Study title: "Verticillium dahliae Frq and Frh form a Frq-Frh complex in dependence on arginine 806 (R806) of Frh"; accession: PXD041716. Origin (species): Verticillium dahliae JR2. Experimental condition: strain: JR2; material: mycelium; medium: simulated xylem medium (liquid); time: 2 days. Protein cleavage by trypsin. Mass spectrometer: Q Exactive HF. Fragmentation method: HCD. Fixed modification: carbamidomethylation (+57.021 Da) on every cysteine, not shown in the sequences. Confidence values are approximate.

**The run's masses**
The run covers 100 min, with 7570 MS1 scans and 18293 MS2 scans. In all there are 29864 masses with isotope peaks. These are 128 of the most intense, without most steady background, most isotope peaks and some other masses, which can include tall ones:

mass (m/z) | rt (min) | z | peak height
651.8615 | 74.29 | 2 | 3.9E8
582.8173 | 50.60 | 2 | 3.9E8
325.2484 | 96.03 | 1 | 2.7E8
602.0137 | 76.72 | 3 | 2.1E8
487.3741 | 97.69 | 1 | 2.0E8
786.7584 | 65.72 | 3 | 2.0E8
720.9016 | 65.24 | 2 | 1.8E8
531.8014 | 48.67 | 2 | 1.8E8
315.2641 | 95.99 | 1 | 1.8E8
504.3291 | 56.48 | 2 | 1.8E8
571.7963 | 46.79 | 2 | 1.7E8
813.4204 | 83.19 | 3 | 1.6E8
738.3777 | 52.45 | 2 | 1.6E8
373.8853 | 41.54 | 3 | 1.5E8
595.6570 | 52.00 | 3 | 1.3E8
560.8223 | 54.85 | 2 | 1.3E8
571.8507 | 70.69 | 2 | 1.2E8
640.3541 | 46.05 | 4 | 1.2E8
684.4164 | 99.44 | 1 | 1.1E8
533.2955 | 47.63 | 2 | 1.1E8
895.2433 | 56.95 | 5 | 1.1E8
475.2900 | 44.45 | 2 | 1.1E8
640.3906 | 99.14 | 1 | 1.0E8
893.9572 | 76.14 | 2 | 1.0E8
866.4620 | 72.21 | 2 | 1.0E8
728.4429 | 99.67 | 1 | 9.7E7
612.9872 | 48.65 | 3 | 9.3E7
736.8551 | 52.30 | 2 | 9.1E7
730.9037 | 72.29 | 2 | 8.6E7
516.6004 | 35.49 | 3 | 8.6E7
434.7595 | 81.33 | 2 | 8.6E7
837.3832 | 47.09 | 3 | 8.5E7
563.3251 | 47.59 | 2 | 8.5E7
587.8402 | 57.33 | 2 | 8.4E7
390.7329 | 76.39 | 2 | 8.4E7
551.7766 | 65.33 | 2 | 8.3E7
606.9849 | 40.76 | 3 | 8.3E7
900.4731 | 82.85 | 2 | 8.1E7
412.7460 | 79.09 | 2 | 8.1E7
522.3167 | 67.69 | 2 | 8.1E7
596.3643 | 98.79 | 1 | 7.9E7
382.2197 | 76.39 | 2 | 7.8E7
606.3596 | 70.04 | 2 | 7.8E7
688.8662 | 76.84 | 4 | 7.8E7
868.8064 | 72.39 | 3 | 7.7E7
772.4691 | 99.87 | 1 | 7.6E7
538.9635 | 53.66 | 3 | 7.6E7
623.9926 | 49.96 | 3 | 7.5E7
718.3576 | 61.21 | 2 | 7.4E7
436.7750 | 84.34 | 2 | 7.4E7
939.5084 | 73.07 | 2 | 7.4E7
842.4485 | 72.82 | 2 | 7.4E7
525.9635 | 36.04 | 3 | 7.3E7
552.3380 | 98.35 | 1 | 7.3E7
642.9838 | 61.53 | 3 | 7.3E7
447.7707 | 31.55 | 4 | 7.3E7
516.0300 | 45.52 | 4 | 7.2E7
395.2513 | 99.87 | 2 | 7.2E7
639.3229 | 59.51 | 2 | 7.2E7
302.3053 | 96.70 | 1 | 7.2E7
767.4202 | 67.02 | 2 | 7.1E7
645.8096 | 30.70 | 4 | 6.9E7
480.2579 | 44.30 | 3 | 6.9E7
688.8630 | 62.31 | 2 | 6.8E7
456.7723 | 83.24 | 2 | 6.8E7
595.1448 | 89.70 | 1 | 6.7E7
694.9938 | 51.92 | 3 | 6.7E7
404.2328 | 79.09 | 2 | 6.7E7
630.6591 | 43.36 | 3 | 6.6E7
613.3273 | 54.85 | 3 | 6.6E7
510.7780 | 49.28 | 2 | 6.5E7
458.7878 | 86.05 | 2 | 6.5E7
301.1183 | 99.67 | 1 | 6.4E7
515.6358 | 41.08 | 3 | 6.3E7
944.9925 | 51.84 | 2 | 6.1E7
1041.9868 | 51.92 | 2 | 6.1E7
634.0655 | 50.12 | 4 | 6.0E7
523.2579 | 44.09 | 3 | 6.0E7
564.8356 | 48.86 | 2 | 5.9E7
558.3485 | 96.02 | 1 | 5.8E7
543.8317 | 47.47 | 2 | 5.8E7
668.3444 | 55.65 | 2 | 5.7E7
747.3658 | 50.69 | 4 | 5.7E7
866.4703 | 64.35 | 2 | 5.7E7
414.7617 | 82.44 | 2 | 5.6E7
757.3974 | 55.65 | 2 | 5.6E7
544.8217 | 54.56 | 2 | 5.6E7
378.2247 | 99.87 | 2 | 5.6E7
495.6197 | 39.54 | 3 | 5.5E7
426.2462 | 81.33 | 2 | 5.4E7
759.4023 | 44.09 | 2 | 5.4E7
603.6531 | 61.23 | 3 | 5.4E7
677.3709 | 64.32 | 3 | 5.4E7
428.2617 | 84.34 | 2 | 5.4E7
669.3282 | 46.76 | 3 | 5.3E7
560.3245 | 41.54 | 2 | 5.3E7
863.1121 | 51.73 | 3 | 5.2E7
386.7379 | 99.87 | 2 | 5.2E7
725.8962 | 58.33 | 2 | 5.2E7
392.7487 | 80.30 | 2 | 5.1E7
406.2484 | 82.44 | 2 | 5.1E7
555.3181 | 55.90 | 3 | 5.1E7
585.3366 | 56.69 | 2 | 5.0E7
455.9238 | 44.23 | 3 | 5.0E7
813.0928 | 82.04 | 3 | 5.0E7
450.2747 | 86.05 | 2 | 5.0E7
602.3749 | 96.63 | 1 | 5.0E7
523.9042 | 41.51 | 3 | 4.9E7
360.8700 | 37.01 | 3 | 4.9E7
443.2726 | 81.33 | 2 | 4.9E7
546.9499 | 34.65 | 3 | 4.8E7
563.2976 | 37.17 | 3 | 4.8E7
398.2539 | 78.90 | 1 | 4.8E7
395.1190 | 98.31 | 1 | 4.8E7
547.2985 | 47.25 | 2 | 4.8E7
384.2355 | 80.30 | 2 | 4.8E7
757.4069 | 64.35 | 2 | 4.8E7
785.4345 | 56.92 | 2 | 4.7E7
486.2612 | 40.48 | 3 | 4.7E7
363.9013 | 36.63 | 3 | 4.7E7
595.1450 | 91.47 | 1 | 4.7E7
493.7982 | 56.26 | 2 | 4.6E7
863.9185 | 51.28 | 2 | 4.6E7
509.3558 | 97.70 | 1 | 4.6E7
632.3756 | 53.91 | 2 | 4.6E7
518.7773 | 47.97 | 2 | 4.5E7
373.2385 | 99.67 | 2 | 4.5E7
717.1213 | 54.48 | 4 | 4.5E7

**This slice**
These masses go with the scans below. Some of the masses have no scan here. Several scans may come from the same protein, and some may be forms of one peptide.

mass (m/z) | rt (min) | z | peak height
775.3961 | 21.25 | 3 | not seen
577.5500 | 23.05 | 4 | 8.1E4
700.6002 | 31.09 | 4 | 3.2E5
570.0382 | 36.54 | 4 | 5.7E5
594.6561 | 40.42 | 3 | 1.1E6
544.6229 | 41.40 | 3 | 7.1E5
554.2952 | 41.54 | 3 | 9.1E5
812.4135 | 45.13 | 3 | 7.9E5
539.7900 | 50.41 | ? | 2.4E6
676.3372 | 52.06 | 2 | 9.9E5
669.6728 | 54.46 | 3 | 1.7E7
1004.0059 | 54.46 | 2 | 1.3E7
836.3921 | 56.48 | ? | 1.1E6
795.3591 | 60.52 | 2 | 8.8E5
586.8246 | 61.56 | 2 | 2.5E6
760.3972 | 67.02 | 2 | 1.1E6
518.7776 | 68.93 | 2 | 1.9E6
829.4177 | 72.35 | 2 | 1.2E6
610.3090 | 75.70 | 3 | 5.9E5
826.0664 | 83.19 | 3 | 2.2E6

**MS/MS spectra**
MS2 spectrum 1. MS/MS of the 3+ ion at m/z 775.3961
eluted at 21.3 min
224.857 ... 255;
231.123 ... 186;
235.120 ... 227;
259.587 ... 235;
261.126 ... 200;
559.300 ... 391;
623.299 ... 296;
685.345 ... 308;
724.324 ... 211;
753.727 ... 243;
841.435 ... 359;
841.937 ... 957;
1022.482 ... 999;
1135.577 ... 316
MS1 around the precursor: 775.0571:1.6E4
Leading candidate: M[+15.9949]LDKHPSKPHIANLEEYQR as its M+2 isotope
Confidence: 90%
Protein: Acetyl-coenzyme A synthetase (BJF96_g449, A0A444S1H1)
Peak identities:
724.32 → y(5)
1022.48 → y(8)
1135.58 → y(9)
685.35 → y(11)++
841.44 → y(14)++
261.13 → b(2)
623.30 → b(5)-H2O
235.12 → internal HP
841.94 → y(14)++ isotope

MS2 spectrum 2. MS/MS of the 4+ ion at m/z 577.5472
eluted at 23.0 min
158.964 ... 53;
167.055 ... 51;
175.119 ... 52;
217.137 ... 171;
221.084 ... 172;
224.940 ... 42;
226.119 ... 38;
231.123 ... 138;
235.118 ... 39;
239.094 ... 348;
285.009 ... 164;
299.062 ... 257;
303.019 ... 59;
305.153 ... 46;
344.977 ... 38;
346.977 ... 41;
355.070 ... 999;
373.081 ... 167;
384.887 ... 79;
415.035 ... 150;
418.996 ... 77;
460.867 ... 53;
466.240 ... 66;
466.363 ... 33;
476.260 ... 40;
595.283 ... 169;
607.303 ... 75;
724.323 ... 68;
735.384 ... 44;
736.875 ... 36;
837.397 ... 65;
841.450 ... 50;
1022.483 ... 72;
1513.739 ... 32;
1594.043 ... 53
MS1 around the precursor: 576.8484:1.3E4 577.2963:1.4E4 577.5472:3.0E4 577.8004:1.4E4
Leading candidate: MLDKHPSKPHIANLEEYQR as its M+1 isotope
Confidence: 90%
Protein: Acetyl-coenzyme A synthetase (BJF96_g449, A0A444S1H1)
Peak identities:
175.12 → y(1)
466.24 → y(3)
595.28 → y(4)
724.32 → y(5)
837.40 → y(6)
1022.48 → y(8)
735.38 → b(13)++
607.30 → b(5)-H2O
217.14 → a(2)

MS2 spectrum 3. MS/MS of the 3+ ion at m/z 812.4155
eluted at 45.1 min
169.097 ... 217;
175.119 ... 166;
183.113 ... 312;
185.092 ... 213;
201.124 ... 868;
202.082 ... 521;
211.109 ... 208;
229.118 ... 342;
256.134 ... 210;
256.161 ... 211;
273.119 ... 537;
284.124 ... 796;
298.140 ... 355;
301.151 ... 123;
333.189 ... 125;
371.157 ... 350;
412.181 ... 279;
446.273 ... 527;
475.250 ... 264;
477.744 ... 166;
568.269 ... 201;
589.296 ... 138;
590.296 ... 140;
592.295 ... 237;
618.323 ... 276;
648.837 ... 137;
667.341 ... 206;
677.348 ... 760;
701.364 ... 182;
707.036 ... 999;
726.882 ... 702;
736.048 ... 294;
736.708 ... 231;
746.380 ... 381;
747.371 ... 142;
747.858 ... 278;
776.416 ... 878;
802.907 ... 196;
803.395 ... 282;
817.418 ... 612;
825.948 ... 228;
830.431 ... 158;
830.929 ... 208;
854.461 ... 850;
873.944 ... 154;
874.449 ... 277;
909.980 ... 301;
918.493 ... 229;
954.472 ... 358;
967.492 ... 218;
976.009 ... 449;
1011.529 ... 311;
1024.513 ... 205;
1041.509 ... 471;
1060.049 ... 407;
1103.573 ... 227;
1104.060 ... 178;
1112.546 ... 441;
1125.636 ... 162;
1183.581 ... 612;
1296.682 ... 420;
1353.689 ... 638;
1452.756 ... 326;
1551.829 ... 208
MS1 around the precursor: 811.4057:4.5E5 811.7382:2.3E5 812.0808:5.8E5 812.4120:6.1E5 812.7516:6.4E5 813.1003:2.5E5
Leading candidate: EVSPADQGVVVGIAASHAQGDIASR as its M+1 isotope
Confidence: 99%
Protein: Pentafunctional AROM polypeptide (VDGE_00068, A0A444S1V3)
Peak identities:
175.12 → y(1)
333.19 → y(3)
446.27 → y(4)
618.32 → y(6)
746.38 → y(7)
817.42 → y(8)
954.47 → y(9)
477.74 → y(9)++
1041.51 → y(10)
1112.55 → y(11)
1183.58 → y(12)
592.30 → y(12)++
648.84 → y(13)++
1353.69 → y(14)
677.35 → y(14)++
1452.76 → y(15)
726.88 → y(15)++
1551.83 → y(16)
776.42 → y(16)++
825.95 → y(17)++
854.46 → y(18)++
918.49 → y(19)++
976.01 → y(20)++
1011.53 → y(21)++
1060.05 → y(22)++
707.04 → y(22)+++
1103.57 → y(23)++
736.05 → y(23)+++
229.12 → b(2)
301.15 → y(6)-NH3++
909.98 → y(19)-NH3++
967.49 → y(20)-NH3++
211.11 → b(2)-H2O
298.14 → b(3)-H2O
201.12 → a(2)
169.10 → internal PA
185.09 → internal SP
284.12 → internal PAD
371.16 → internal SPAD
412.18 → internal PADQ
568.27 → internal PADQGV

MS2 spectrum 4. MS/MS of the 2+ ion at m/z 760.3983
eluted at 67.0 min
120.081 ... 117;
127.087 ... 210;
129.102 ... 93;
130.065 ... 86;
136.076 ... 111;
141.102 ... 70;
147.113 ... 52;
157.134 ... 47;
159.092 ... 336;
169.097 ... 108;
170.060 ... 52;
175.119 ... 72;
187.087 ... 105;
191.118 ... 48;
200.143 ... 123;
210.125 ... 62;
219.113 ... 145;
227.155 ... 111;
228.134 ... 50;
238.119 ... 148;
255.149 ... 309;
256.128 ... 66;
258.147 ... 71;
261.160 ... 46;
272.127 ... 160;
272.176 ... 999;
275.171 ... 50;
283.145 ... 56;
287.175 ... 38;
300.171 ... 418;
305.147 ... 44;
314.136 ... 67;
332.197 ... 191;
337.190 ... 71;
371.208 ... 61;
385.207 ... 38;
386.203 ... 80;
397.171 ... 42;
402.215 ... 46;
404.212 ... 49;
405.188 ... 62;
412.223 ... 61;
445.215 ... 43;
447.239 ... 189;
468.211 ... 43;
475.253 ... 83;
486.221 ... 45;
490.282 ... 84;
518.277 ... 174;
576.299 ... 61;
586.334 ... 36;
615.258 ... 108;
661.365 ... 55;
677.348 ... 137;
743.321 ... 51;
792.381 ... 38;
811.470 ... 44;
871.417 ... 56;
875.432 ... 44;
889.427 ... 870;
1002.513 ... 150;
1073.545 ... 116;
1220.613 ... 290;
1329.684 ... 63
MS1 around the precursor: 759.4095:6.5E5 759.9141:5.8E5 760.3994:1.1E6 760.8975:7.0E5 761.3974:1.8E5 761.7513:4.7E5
Leading candidate: WIFALPDTTAEQK
Confidence: 99%
Protein: ethanolamine kinase (BJF96_g2312, A0AA44WPB3)
Peak identities:
147.11 → y(1)
275.17 → y(2)
404.21 → y(3)
475.25 → y(4)
576.30 → y(5)
677.35 → y(6)
792.38 → y(7)
889.43 → y(8)
445.22 → y(8)++
1002.51 → y(9)
1073.55 → y(10)
1220.61 → y(11)
300.17 → b(2)
447.24 → b(3)
518.28 → b(4)
129.10 → y(1)-H2O
258.15 → y(2)-NH3
386.20 → y(3)-H2O
871.42 → y(8)-H2O
272.18 → a(2)
490.28 → a(4)
191.12 → internal FA-CO
219.11 → internal FA
261.16 → internal IF
314.14 → internal PDT
332.20 → internal IFA
486.22 → internal PDTTA
615.26 → internal PDTTAE
120.08 → Imm-F
159.09 → Imm-W

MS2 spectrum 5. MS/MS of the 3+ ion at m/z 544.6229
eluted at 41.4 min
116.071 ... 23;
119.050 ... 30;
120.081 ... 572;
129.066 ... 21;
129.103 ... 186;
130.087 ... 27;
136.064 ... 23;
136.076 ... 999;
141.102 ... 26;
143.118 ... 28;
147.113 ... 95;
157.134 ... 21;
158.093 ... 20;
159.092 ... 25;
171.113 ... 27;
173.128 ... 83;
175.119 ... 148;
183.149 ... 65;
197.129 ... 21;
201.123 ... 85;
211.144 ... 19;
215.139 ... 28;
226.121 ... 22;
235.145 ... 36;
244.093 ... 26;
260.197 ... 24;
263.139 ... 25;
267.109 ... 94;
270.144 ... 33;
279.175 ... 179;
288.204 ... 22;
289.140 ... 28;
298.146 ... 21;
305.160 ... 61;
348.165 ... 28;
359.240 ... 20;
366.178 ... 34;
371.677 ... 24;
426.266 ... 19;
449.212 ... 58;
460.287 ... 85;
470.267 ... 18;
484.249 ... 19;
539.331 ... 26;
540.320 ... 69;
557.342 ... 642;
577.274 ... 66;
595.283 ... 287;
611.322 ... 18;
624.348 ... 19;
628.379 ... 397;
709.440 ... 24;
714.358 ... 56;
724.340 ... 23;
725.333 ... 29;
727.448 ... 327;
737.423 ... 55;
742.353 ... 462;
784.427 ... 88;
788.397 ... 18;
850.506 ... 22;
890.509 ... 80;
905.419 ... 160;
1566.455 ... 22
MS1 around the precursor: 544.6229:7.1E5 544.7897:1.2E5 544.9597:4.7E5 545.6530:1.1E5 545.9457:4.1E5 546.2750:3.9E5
Leading candidate: HEVTQFYVAPTALR
Confidence: 99%
Protein: Acetyl-coenzyme A synthetase (BJF96_g449, A0A444S1H1)
Peak identities:
175.12 → y(1)
288.20 → y(2)
359.24 → y(3)
460.29 → y(4)
557.34 → y(5)
279.18 → y(5)++
628.38 → y(6)
727.45 → y(7)
890.51 → y(8)
267.11 → b(2)
366.18 → b(3)
595.28 → b(5)
298.15 → b(5)++
742.35 → b(6)
371.68 → b(6)++
905.42 → b(7)
158.09 → y(1)-NH3
539.33 → y(5)-H2O
540.32 → y(5)-NH3
709.44 → y(7)-H2O
348.17 → b(3)-H2O
449.21 → b(4)-H2O
577.27 → b(5)-H2O
289.14 → b(5)-H2O++
724.34 → b(6)-H2O
725.33 → b(6)-NH3
714.36 → a(6)
143.12 → internal VA-CO
171.11 → internal VA
173.13 → internal VT-CO
201.12 → internal VT
235.15 → internal YV-CO
263.14 → internal YV
270.14 → internal APT
120.08 → Imm-F
136.08 → Imm-Y

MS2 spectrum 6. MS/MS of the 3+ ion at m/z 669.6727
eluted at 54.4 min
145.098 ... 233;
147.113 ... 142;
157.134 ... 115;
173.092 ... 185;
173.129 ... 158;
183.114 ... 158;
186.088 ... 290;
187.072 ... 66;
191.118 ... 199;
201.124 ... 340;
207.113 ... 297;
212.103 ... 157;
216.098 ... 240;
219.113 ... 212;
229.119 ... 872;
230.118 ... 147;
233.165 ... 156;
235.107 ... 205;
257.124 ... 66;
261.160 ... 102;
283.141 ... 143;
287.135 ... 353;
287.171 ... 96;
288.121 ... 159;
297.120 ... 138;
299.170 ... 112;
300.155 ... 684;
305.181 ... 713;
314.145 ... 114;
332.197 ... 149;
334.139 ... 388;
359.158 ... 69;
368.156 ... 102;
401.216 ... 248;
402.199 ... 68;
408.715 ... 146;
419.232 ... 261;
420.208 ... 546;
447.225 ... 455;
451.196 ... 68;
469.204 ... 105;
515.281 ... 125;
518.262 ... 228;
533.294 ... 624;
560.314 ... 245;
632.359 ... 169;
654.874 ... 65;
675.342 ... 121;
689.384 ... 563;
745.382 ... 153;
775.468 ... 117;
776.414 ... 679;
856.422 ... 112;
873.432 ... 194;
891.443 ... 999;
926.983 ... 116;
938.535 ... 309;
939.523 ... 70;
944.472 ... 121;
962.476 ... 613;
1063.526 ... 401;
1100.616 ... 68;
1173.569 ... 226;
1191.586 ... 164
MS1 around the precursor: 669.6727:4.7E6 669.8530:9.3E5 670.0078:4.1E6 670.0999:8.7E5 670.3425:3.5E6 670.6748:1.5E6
Leading candidate: IDAFIANAGATADSGVIDGTK
Confidence: 99%
Protein: L-xylulose reductase (BJF96_g3324, A0A2J8C9H0)
Peak identities:
147.11 → y(1)
305.18 → y(3)
420.21 → y(4)
533.29 → y(5)
632.36 → y(6)
689.38 → y(7)
776.41 → y(8)
891.44 → y(9)
962.48 → y(10)
1063.53 → y(11)
1191.59 → y(13)
229.12 → b(2)
300.16 → b(3)
447.23 → b(4)
560.31 → b(5)
745.38 → b(7)
944.47 → b(10)
287.17 → y(3)-H2O
402.20 → y(4)-H2O
515.28 → y(5)-H2O
1173.57 → y(13)-H2O
856.42 → b(9)-NH3
201.12 → a(2)
419.23 → a(4)
145.10 → internal AT-CO
173.09 → internal AT
186.09 → internal AN
187.07 → internal DA
191.12 → internal AF-CO
219.11 → internal AF
233.17 → internal FI-CO
257.12 → internal ANA
261.16 → internal FI
288.12 → internal TAD
299.17 → internal IAN
314.15 → internal ANAG
332.20 → internal AFI
334.14 → internal DAF
359.16 → internal ATAD

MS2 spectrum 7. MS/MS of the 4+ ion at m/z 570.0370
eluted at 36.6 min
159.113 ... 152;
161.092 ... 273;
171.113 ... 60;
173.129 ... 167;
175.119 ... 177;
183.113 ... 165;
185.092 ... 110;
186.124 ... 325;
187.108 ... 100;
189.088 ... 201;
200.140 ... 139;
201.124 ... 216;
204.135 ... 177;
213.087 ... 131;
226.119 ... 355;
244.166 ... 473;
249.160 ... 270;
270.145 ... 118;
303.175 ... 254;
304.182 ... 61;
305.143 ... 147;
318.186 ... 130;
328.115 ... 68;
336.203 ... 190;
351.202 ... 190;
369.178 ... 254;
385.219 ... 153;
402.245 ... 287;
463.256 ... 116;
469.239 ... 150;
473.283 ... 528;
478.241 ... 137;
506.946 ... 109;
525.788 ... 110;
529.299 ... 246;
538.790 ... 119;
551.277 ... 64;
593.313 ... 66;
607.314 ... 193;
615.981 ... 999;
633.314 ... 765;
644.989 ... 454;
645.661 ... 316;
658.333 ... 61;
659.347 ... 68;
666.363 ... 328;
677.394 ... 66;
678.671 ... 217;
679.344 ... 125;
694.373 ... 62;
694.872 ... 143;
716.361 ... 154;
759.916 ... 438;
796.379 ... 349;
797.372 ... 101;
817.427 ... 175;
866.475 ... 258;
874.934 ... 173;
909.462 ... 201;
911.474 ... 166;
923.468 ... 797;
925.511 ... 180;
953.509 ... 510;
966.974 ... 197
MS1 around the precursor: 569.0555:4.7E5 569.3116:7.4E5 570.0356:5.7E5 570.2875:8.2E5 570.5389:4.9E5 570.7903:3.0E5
Leading candidate: GSVTSPDDLRKPDIYCAVAGR
Confidence: 99%
Protein: ethanolamine kinase (BJF96_g2312, A0AA44WPB3)
Peak identities:
175.12 → y(1)
303.18 → y(3)
402.25 → y(4)
473.28 → y(5)
633.31 → y(6)
796.38 → y(7)
909.46 → y(8)
759.92 → y(13)++
506.95 → y(13)+++
817.43 → y(14)++
874.93 → y(15)++
923.47 → y(16)++
615.98 → y(16)+++
966.97 → y(17)++
644.99 → y(17)+++
678.67 → y(18)+++
385.22 → y(4)-NH3
694.37 → y(12)-H2O++
226.12 → b(3)-H2O
159.11 → internal SV-CO
161.09 → internal TS-CO
171.11 → internal AV
173.13 → internal VT-CO
183.11 → internal VT-H2O
185.09 → internal SP
187.11 → internal SV
189.09 → internal TS
201.12 → internal VT
213.09 → internal PD
328.12 → internal PDD

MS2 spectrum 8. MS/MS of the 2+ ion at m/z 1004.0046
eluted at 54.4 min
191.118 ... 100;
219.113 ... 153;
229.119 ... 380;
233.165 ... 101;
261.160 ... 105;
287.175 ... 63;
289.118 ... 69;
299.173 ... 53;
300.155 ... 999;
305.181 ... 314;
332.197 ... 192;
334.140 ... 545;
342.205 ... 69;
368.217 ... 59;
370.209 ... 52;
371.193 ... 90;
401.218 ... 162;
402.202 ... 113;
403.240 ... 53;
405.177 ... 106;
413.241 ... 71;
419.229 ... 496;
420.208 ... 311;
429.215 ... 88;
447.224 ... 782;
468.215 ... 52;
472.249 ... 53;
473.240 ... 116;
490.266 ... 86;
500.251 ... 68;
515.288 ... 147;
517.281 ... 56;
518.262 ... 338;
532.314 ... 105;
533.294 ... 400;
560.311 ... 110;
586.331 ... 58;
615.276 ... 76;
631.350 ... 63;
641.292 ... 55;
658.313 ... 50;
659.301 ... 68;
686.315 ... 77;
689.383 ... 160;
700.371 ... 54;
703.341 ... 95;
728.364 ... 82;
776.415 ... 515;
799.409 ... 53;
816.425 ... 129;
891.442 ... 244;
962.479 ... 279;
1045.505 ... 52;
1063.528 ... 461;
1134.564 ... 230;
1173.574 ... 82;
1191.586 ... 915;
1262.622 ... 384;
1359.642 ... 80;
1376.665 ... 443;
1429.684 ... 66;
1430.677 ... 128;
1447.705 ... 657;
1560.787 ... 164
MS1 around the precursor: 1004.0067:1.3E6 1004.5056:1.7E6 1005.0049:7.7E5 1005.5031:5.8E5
Same neutral mass as scan 6, at another charge and at about the same time. Recurring here: that scan's y(4), y(5), y(7), y(8), y(9), y(10), y(11) and y(13).
Leading candidate: IDAFIANAGATADSGVIDGTK
Confidence: 99%
Protein: L-xylulose reductase (BJF96_g3324, A0A2J8C9H0)
Peak identities:
305.18 → y(3)
420.21 → y(4)
533.29 → y(5)
689.38 → y(7)
776.42 → y(8)
891.44 → y(9)
962.48 → y(10)
1063.53 → y(11)
1134.56 → y(12)
1191.59 → y(13)
1262.62 → y(14)
1376.67 → y(15)
1447.71 → y(16)
1560.79 → y(17)
229.12 → b(2)
300.16 → b(3)
447.22 → b(4)
560.31 → b(5)
631.35 → b(6)
816.43 → b(8)
287.18 → y(3)-H2O
402.20 → y(4)-H2O
515.29 → y(5)-H2O
1173.57 → y(13)-H2O
1359.64 → y(15)-NH3
1429.68 → y(16)-H2O
1430.68 → y(16)-NH3
429.22 → b(4)-H2O
728.36 → b(7)-NH3
419.23 → a(4)
532.31 → a(5)
191.12 → internal AF-CO
219.11 → internal AF
233.17 → internal FI-CO
261.16 → internal FI
299.17 → internal IAN
332.20 → internal AFI
334.14 → internal DAF
370.21 → internal IANA

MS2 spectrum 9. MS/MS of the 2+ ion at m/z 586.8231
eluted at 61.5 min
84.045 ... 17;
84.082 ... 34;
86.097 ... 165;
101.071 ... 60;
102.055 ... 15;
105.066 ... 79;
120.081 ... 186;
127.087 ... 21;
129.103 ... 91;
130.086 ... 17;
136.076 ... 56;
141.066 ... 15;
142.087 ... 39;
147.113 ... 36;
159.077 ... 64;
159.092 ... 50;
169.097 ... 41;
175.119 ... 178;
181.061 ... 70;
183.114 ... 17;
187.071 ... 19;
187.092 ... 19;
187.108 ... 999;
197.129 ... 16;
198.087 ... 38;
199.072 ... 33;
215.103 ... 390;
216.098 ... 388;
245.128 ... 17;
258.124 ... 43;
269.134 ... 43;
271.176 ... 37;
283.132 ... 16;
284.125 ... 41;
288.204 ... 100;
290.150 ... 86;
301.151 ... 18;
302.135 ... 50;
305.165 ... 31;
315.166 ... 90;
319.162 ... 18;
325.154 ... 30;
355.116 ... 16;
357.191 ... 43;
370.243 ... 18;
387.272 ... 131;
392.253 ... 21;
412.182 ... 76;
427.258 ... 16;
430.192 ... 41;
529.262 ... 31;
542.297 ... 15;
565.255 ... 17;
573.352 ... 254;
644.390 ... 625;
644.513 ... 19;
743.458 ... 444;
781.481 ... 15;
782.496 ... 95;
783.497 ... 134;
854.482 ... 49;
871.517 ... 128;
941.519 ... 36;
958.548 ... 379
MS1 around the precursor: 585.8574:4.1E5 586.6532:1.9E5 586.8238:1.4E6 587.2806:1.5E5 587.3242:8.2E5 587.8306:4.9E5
Leading candidate: DVSQVAWVLR
Confidence: 99%
Protein: Acetyl-coenzyme A synthetase (BJF96_g449, A0A444S1H1)
Peak identities:
175.12 → y(1)
288.20 → y(2)
387.27 → y(3)
573.35 → y(4)
644.39 → y(5)
743.46 → y(6)
871.52 → y(7)
958.55 → y(8)
215.10 → b(2)
302.14 → b(3)
430.19 → b(4)
529.26 → b(5)
271.18 → y(2)-NH3
370.24 → y(3)-NH3
854.48 → y(7)-NH3
941.52 → y(8)-NH3
284.13 → b(3)-H2O
412.18 → b(4)-H2O
187.11 → a(2)
198.09 → internal SQ-H2O
216.10 → internal SQ
258.12 → internal AW
315.17 → internal VSQ
357.19 → internal VAW
84.05 → Imm-Q-NH3
86.10 → Imm-L/I
101.07 → Imm-Q
159.09 → Imm-W

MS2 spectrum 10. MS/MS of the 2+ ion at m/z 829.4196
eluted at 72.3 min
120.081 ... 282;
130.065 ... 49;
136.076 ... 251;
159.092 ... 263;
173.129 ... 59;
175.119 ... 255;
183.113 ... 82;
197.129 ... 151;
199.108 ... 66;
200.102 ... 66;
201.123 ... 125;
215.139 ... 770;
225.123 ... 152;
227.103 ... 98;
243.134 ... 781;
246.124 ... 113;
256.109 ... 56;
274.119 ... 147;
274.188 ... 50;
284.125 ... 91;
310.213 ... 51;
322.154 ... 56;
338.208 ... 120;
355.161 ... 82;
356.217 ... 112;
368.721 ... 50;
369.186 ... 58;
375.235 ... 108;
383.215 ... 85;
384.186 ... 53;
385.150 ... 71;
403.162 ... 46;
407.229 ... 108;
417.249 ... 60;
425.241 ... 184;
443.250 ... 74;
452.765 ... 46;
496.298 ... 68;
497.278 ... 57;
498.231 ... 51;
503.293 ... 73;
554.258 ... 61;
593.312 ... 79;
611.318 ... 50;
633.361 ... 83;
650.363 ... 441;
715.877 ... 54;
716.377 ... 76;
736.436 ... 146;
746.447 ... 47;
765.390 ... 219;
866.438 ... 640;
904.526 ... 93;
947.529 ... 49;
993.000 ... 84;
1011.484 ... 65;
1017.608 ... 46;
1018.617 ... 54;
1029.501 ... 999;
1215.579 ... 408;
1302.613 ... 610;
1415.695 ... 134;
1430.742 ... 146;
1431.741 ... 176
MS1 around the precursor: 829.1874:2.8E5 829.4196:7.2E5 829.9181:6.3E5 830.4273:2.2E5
Leading candidate: ELLSWYTDFQTVR
Confidence: 99%
Protein: Acetyl-coenzyme A synthetase (BJF96_g449, A0A444S1H1)
Peak identities:
175.12 → y(1)
274.19 → y(2)
375.24 → y(3)
503.29 → y(4)
650.36 → y(5)
765.39 → y(6)
866.44 → y(7)
1029.50 → y(8)
1215.58 → y(9)
1302.61 → y(10)
1415.70 → y(11)
243.13 → b(2)
356.22 → b(3)
443.25 → b(4)
1011.48 → y(8)-H2O
225.12 → b(2)-H2O
338.21 → b(3)-H2O
425.24 → b(4)-H2O
611.32 → b(5)-H2O
215.14 → a(2)
173.13 → internal LS-CO
183.11 → internal LS-H2O
201.12 → internal LS
246.12 → internal SW-CO
256.11 → internal SW-H2O
274.12 → internal SW
120.08 → Imm-F
136.08 → Imm-Y
159.09 → Imm-W

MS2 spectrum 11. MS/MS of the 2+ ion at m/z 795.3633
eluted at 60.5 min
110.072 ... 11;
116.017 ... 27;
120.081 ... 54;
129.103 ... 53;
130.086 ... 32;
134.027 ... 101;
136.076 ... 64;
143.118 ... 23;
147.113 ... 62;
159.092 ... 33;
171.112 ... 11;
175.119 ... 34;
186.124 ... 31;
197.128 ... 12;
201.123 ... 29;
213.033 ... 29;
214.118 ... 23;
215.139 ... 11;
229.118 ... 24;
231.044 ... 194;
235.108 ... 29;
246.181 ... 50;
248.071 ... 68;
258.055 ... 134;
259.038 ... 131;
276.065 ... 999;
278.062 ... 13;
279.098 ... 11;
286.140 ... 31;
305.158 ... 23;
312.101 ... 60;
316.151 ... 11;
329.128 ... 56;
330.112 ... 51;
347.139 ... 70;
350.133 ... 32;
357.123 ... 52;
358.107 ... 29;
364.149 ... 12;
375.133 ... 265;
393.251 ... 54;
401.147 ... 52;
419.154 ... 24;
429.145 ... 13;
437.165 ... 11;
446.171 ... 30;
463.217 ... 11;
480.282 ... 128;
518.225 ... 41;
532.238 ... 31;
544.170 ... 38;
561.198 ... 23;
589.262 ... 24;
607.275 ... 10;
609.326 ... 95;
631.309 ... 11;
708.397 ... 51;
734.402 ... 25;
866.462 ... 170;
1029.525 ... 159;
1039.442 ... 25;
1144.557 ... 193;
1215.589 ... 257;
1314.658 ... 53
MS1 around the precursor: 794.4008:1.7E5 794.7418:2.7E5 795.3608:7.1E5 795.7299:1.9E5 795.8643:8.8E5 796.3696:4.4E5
Leading candidate: CN[+0.9840]VADYASVESFVK
Confidence: 99%
Protein: L-xylulose reductase (BJF96_g3324, A0A2J8C9H0)
Peak identities:
147.11 → y(1)
246.18 → y(2)
393.25 → y(3)
480.28 → y(4)
609.33 → y(5)
708.40 → y(6)
866.46 → y(8)
1029.53 → y(9)
1144.56 → y(10)
1215.59 → y(11)
1314.66 → y(12)
276.07 → b(2)
375.13 → b(3)
446.17 → b(4)
561.20 → b(5)
129.10 → y(1)-H2O
130.09 → y(1)-NH3
258.06 → b(2)-H2O
259.04 → b(2)-NH3
357.12 → b(3)-H2O
358.11 → b(3)-NH3
429.15 → b(4)-NH3
544.17 → b(5)-NH3
248.07 → a(2)
347.14 → a(3)
143.12 → internal VA-CO
171.11 → internal VA
201.12 → internal VE-CO
229.12 → internal VE
235.11 → internal YA
279.10 → internal DY
286.14 → internal N[+0.9840]VA
316.15 → internal SVE
350.13 → internal ADY
364.15 → internal ESF
437.17 → internal DYAS
463.22 → internal VESF
120.08 → Imm-F
136.08 → Imm-Y

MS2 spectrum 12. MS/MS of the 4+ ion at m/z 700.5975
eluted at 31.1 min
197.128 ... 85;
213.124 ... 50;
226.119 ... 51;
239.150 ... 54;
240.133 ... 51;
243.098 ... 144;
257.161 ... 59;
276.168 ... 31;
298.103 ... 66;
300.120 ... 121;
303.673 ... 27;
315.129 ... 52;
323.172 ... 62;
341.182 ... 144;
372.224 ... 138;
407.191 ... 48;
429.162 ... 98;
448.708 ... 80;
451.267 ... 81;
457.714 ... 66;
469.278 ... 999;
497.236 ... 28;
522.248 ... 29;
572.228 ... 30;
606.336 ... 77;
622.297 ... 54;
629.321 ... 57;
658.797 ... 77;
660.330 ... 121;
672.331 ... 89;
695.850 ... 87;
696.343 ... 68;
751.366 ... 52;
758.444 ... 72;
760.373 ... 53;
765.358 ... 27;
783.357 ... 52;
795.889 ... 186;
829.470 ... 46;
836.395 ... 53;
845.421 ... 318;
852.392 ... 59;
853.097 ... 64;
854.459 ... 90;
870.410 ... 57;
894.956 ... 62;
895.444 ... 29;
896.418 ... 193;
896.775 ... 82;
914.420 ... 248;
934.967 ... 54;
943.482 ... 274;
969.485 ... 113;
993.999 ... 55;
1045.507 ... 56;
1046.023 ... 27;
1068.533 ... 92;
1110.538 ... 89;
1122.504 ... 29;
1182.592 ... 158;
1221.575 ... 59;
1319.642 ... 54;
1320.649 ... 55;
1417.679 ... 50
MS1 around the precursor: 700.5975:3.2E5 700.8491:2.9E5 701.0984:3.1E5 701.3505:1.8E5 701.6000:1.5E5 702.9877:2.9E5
Leading candidate: [+42.0106]-AEGEQQKTPVVAEAHNVDTFHPPQK
Confidence: 99%
Protein: Acetyl-coenzyme A synthetase (BJF96_g449, A0A444S1H1)
Peak identities:
372.22 → y(3)
469.28 → y(4)
606.34 → y(5)
303.67 → y(5)++
854.46 → y(7)
969.49 → y(8)
1068.53 → y(9)
1182.59 → y(10)
1319.64 → y(11)
660.33 → y(11)++
695.85 → y(12)++
760.37 → y(13)++
795.89 → y(14)++
845.42 → y(15)++
894.96 → y(16)++
943.48 → y(17)++
629.32 → y(17)+++
994.00 → y(18)++
853.10 → y(23)+++
243.10 → b(2)
300.12 → b(3)
429.16 → b(4)
407.19 → b(7)++
914.42 → b(8)
457.71 → b(8)++
1110.54 → b(10)
257.16 → y(2)-H2O
451.27 → y(4)-H2O
751.37 → y(13)-H2O++
934.97 → y(17)-NH3++
896.42 → b(8)-H2O
448.71 → b(8)-H2O++
497.24 → b(9)-H2O++
696.34 → p-NH3++++
197.13 → internal PV
226.12 → internal PQ
315.13 → internal GEQ
323.17 → internal PPQ
1320.65 → y(11) isotope

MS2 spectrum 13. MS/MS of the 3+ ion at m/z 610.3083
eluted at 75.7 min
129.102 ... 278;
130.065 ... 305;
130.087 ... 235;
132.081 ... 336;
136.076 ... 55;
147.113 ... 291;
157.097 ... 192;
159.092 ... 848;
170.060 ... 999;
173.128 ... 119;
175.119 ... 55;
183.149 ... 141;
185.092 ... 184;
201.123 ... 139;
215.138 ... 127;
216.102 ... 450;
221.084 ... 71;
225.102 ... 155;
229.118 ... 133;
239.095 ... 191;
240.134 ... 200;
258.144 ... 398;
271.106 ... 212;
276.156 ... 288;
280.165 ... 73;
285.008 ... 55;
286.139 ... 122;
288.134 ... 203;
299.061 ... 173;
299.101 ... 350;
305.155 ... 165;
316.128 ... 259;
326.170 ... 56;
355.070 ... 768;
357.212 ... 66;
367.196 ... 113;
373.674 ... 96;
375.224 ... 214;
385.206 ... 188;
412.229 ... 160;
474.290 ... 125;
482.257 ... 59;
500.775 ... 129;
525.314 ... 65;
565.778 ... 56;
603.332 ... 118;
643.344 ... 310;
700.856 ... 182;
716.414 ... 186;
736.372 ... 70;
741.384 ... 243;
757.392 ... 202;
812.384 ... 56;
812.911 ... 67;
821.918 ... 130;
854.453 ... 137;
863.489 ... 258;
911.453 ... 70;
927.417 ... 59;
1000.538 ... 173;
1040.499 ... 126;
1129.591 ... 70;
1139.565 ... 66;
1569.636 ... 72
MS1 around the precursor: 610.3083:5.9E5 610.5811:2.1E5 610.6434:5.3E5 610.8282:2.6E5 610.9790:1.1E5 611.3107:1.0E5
Leading candidate: WELDGVEHFIEVVEK
Confidence: 99%
Protein: Leukotriene A(4) hydrolase (BJF96_g2708, A0A2J8CB68)
Peak identities:
147.11 → y(1)
276.16 → y(2)
375.22 → y(3)
474.29 → y(4)
603.33 → y(5)
716.41 → y(6)
863.49 → y(7)
1000.54 → y(8)
500.78 → y(8)++
1129.59 → y(9)
643.34 → y(11)++
700.86 → y(12)++
757.39 → y(13)++
821.92 → y(14)++
316.13 → b(2)
129.10 → y(1)-H2O
130.09 → y(1)-NH3
258.14 → y(2)-H2O
357.21 → y(3)-H2O
812.91 → y(14)-H2O++
288.13 → a(2)
286.14 → internal LDG
385.21 → internal LDGV
159.09 → Imm-W

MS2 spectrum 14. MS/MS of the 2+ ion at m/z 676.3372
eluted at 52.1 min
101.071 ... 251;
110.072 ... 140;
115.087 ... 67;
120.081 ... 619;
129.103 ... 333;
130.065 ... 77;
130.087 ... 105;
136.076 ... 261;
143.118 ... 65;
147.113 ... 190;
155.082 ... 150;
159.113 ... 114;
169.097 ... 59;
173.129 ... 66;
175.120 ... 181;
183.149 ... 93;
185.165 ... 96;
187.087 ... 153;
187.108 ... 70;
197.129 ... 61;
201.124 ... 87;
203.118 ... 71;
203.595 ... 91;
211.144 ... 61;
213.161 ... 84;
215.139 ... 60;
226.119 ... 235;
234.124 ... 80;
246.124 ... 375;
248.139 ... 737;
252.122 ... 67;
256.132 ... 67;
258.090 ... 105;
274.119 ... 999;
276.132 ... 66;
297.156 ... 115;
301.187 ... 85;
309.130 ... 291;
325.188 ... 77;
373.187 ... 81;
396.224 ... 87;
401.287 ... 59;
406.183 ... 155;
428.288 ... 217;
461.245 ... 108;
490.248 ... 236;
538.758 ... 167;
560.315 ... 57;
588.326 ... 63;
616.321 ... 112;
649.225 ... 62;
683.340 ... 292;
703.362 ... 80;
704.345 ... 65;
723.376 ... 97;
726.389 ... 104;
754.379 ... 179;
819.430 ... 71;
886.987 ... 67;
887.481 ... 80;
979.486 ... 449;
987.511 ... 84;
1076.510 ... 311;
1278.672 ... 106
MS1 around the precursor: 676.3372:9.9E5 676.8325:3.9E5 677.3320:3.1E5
Leading candidate: SWVPQAPFYEK
Confidence: 99%
Protein: Pentafunctional AROM polypeptide (VDGE_00068, A0A444S1V3)
Peak identities:
147.11 → y(1)
683.34 → y(5)
754.38 → y(6)
979.49 → y(8)
490.25 → y(8)++
274.12 → b(2)
373.19 → b(3)
1076.51 → b(9)
129.10 → y(1)-H2O
130.09 → y(1)-NH3
246.12 → a(2)
297.16 → internal PQA
325.19 → internal VPQ
396.22 → internal VPQA
704.35 → internal PQAPFY
101.07 → Imm-Q
120.08 → Imm-F
136.08 → Imm-Y

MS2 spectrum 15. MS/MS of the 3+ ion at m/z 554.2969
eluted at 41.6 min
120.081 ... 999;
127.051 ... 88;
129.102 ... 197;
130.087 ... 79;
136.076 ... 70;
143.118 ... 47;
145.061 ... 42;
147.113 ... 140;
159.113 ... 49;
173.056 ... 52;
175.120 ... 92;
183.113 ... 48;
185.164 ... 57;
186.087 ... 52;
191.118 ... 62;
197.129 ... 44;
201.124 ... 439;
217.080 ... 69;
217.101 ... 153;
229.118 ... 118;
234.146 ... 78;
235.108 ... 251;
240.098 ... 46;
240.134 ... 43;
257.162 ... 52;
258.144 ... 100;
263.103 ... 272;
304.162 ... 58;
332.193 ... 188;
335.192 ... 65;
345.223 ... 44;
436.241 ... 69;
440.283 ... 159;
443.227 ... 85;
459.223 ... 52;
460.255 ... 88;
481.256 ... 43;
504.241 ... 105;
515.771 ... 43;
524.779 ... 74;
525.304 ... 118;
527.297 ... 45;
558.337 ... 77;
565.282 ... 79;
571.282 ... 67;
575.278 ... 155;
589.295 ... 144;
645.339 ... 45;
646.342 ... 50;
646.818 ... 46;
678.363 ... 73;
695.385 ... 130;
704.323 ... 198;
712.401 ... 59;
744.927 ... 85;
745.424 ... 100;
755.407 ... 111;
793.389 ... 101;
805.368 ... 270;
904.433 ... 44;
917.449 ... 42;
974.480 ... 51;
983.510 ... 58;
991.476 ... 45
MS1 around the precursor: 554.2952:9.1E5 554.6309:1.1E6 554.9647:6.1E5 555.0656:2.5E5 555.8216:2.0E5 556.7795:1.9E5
Leading candidate: GDVVRVEIDLETTSK
Confidence: 99%
Protein: Leukotriene A(4) hydrolase (BJF96_g2708, A0A2J8CB68)
Peak identities:
147.11 → y(1)
234.15 → y(2)
335.19 → y(3)
436.24 → y(4)
565.28 → y(5)
678.36 → y(6)
793.39 → y(7)
695.39 → y(12)++
744.93 → y(13)++
173.06 → b(2)
527.30 → b(5)
755.41 → b(7)
983.51 → b(9)
129.10 → y(1)-H2O
130.09 → y(1)-NH3
145.06 → a(2)
745.42 → y(13)++ isotope
Further peaks fit a co-eluting peptide: KANPFSISEIAAEER, charge 3, m/z 554.62; its peaks: y(1) 175.12, y(2) 304.16, y(4) 504.24, y(5) 575.28, b(6) 645.34, y(8) 904.43

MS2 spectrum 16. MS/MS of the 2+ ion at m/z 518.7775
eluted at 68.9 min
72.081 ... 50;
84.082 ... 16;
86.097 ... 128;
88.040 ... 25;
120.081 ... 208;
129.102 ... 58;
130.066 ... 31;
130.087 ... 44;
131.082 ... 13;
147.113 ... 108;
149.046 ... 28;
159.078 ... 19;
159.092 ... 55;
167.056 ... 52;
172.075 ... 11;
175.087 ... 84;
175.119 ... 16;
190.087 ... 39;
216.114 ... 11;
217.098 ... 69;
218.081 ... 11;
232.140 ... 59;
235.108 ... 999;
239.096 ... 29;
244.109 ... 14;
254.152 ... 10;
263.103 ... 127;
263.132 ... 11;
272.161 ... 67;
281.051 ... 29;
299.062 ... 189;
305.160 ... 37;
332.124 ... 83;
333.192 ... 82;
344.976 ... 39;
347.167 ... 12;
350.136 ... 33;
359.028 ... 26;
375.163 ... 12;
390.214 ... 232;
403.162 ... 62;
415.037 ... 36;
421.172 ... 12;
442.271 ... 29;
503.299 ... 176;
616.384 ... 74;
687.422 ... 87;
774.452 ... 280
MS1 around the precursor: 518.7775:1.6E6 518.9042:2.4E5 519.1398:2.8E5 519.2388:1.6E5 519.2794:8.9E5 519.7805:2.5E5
Leading candidate: DFSAIIGWK
Confidence: 99%
Protein: Leukotriene A(4) hydrolase (BJF96_g2708, A0A2J8CB68)
Peak identities:
147.11 → y(1)
333.19 → y(2)
390.21 → y(3)
503.30 → y(4)
616.38 → y(5)
687.42 → y(6)
774.45 → y(7)
263.10 → b(2)
350.14 → b(3)
421.17 → b(4)
129.10 → y(1)-H2O
130.09 → y(1)-NH3
332.12 → b(3)-H2O
403.16 → b(4)-H2O
88.04 → a(1)
235.11 → a(2)
131.08 → internal SA-CO
159.08 → internal SA
216.11 → internal GW-CO
244.11 → internal GW
254.15 → internal SAI-H2O
272.16 → internal SAI
84.08 → Imm-K-NH3
86.10 → Imm-L/I
120.08 → Imm-F
159.09 → Imm-W

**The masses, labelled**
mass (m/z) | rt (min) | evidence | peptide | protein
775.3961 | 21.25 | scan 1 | M[+15.9949]LDKHPSKPHIANLEEYQR as its M+2 isotope | Acetyl-coenzyme A synthetase (A0A444S1H1)
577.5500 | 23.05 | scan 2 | MLDKHPSKPHIANLEEYQR as its M+1 isotope | Acetyl-coenzyme A synthetase (A0A444S1H1)
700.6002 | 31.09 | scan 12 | [+42.0106]-AEGEQQKTPVVAEAHNVDTFHPPQK | Acetyl-coenzyme A synthetase (A0A444S1H1)
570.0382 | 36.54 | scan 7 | GSVTSPDDLRKPDIYCAVAGR | ethanolamine kinase (A0AA44WPB3)
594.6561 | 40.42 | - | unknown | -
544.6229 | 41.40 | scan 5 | HEVTQFYVAPTALR | Acetyl-coenzyme A synthetase (A0A444S1H1)
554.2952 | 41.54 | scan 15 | GDVVRVEIDLETTSK | Leukotriene A(4) hydrolase (A0A2J8CB68)
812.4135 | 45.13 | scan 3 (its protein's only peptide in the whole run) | EVSPADQGVVVGIAASHAQGDIASR as its M+1 isotope | Pentafunctional AROM polypeptide (A0A444S1V3) (rests on one peptide)
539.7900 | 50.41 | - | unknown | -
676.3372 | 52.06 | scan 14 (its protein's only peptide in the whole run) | SWVPQAPFYEK | Pentafunctional AROM polypeptide (A0A444S1V3) (rests on one peptide)
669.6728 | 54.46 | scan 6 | IDAFIANAGATADSGVIDGTK | L-xylulose reductase (A0A2J8C9H0)
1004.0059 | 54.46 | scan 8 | IDAFIANAGATADSGVIDGTK | L-xylulose reductase (A0A2J8C9H0)
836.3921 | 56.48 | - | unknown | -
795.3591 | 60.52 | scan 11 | CN[+0.9840]VADYASVESFVK | L-xylulose reductase (A0A2J8C9H0)
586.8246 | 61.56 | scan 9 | DVSQVAWVLR | Acetyl-coenzyme A synthetase (A0A444S1H1)
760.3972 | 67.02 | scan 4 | WIFALPDTTAEQK | ethanolamine kinase (A0AA44WPB3)
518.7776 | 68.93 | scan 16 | DFSAIIGWK | Leukotriene A(4) hydrolase (A0A2J8CB68)
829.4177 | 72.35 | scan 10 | ELLSWYTDFQTVR | Acetyl-coenzyme A synthetase (A0A444S1H1)
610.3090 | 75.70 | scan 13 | WELDGVEHFIEVVEK | Leukotriene A(4) hydrolase (A0A2J8CB68)
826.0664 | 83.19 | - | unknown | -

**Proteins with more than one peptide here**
- Scans 1, 2, 5, 9, 10 and 12: 5 peptides of Acetyl-coenzyme A synthetase (BJF96_g449, A0A444S1H1). These scans cover residues 2-45, 64-76, 134-143 and 365-378 of its 669 residues.
- Scans 3 and 14: 2 peptides of Pentafunctional AROM polypeptide (VDGE_00068, A0A444S1V3). These scans cover residues 87-111 and 433-443 of its 756 residues.
- Scans 4 and 7: 2 peptides of ethanolamine kinase (BJF96_g2312, A0AA44WPB3). These scans cover residues 132-152 and 219-231 of its 427 residues.
- Scans 6, 8 and 11: 2 peptides of L-xylulose reductase (BJF96_g3324, A0A2J8C9H0). These scans cover residues 78-91 and 100-120 of its 265 residues.
- Scans 13, 15 and 16: 3 peptides of Leukotriene A(4) hydrolase (BJF96_g2708, A0A2J8CB68). These scans cover residues 97-111, 229-243 and 336-344 of its 605 residues.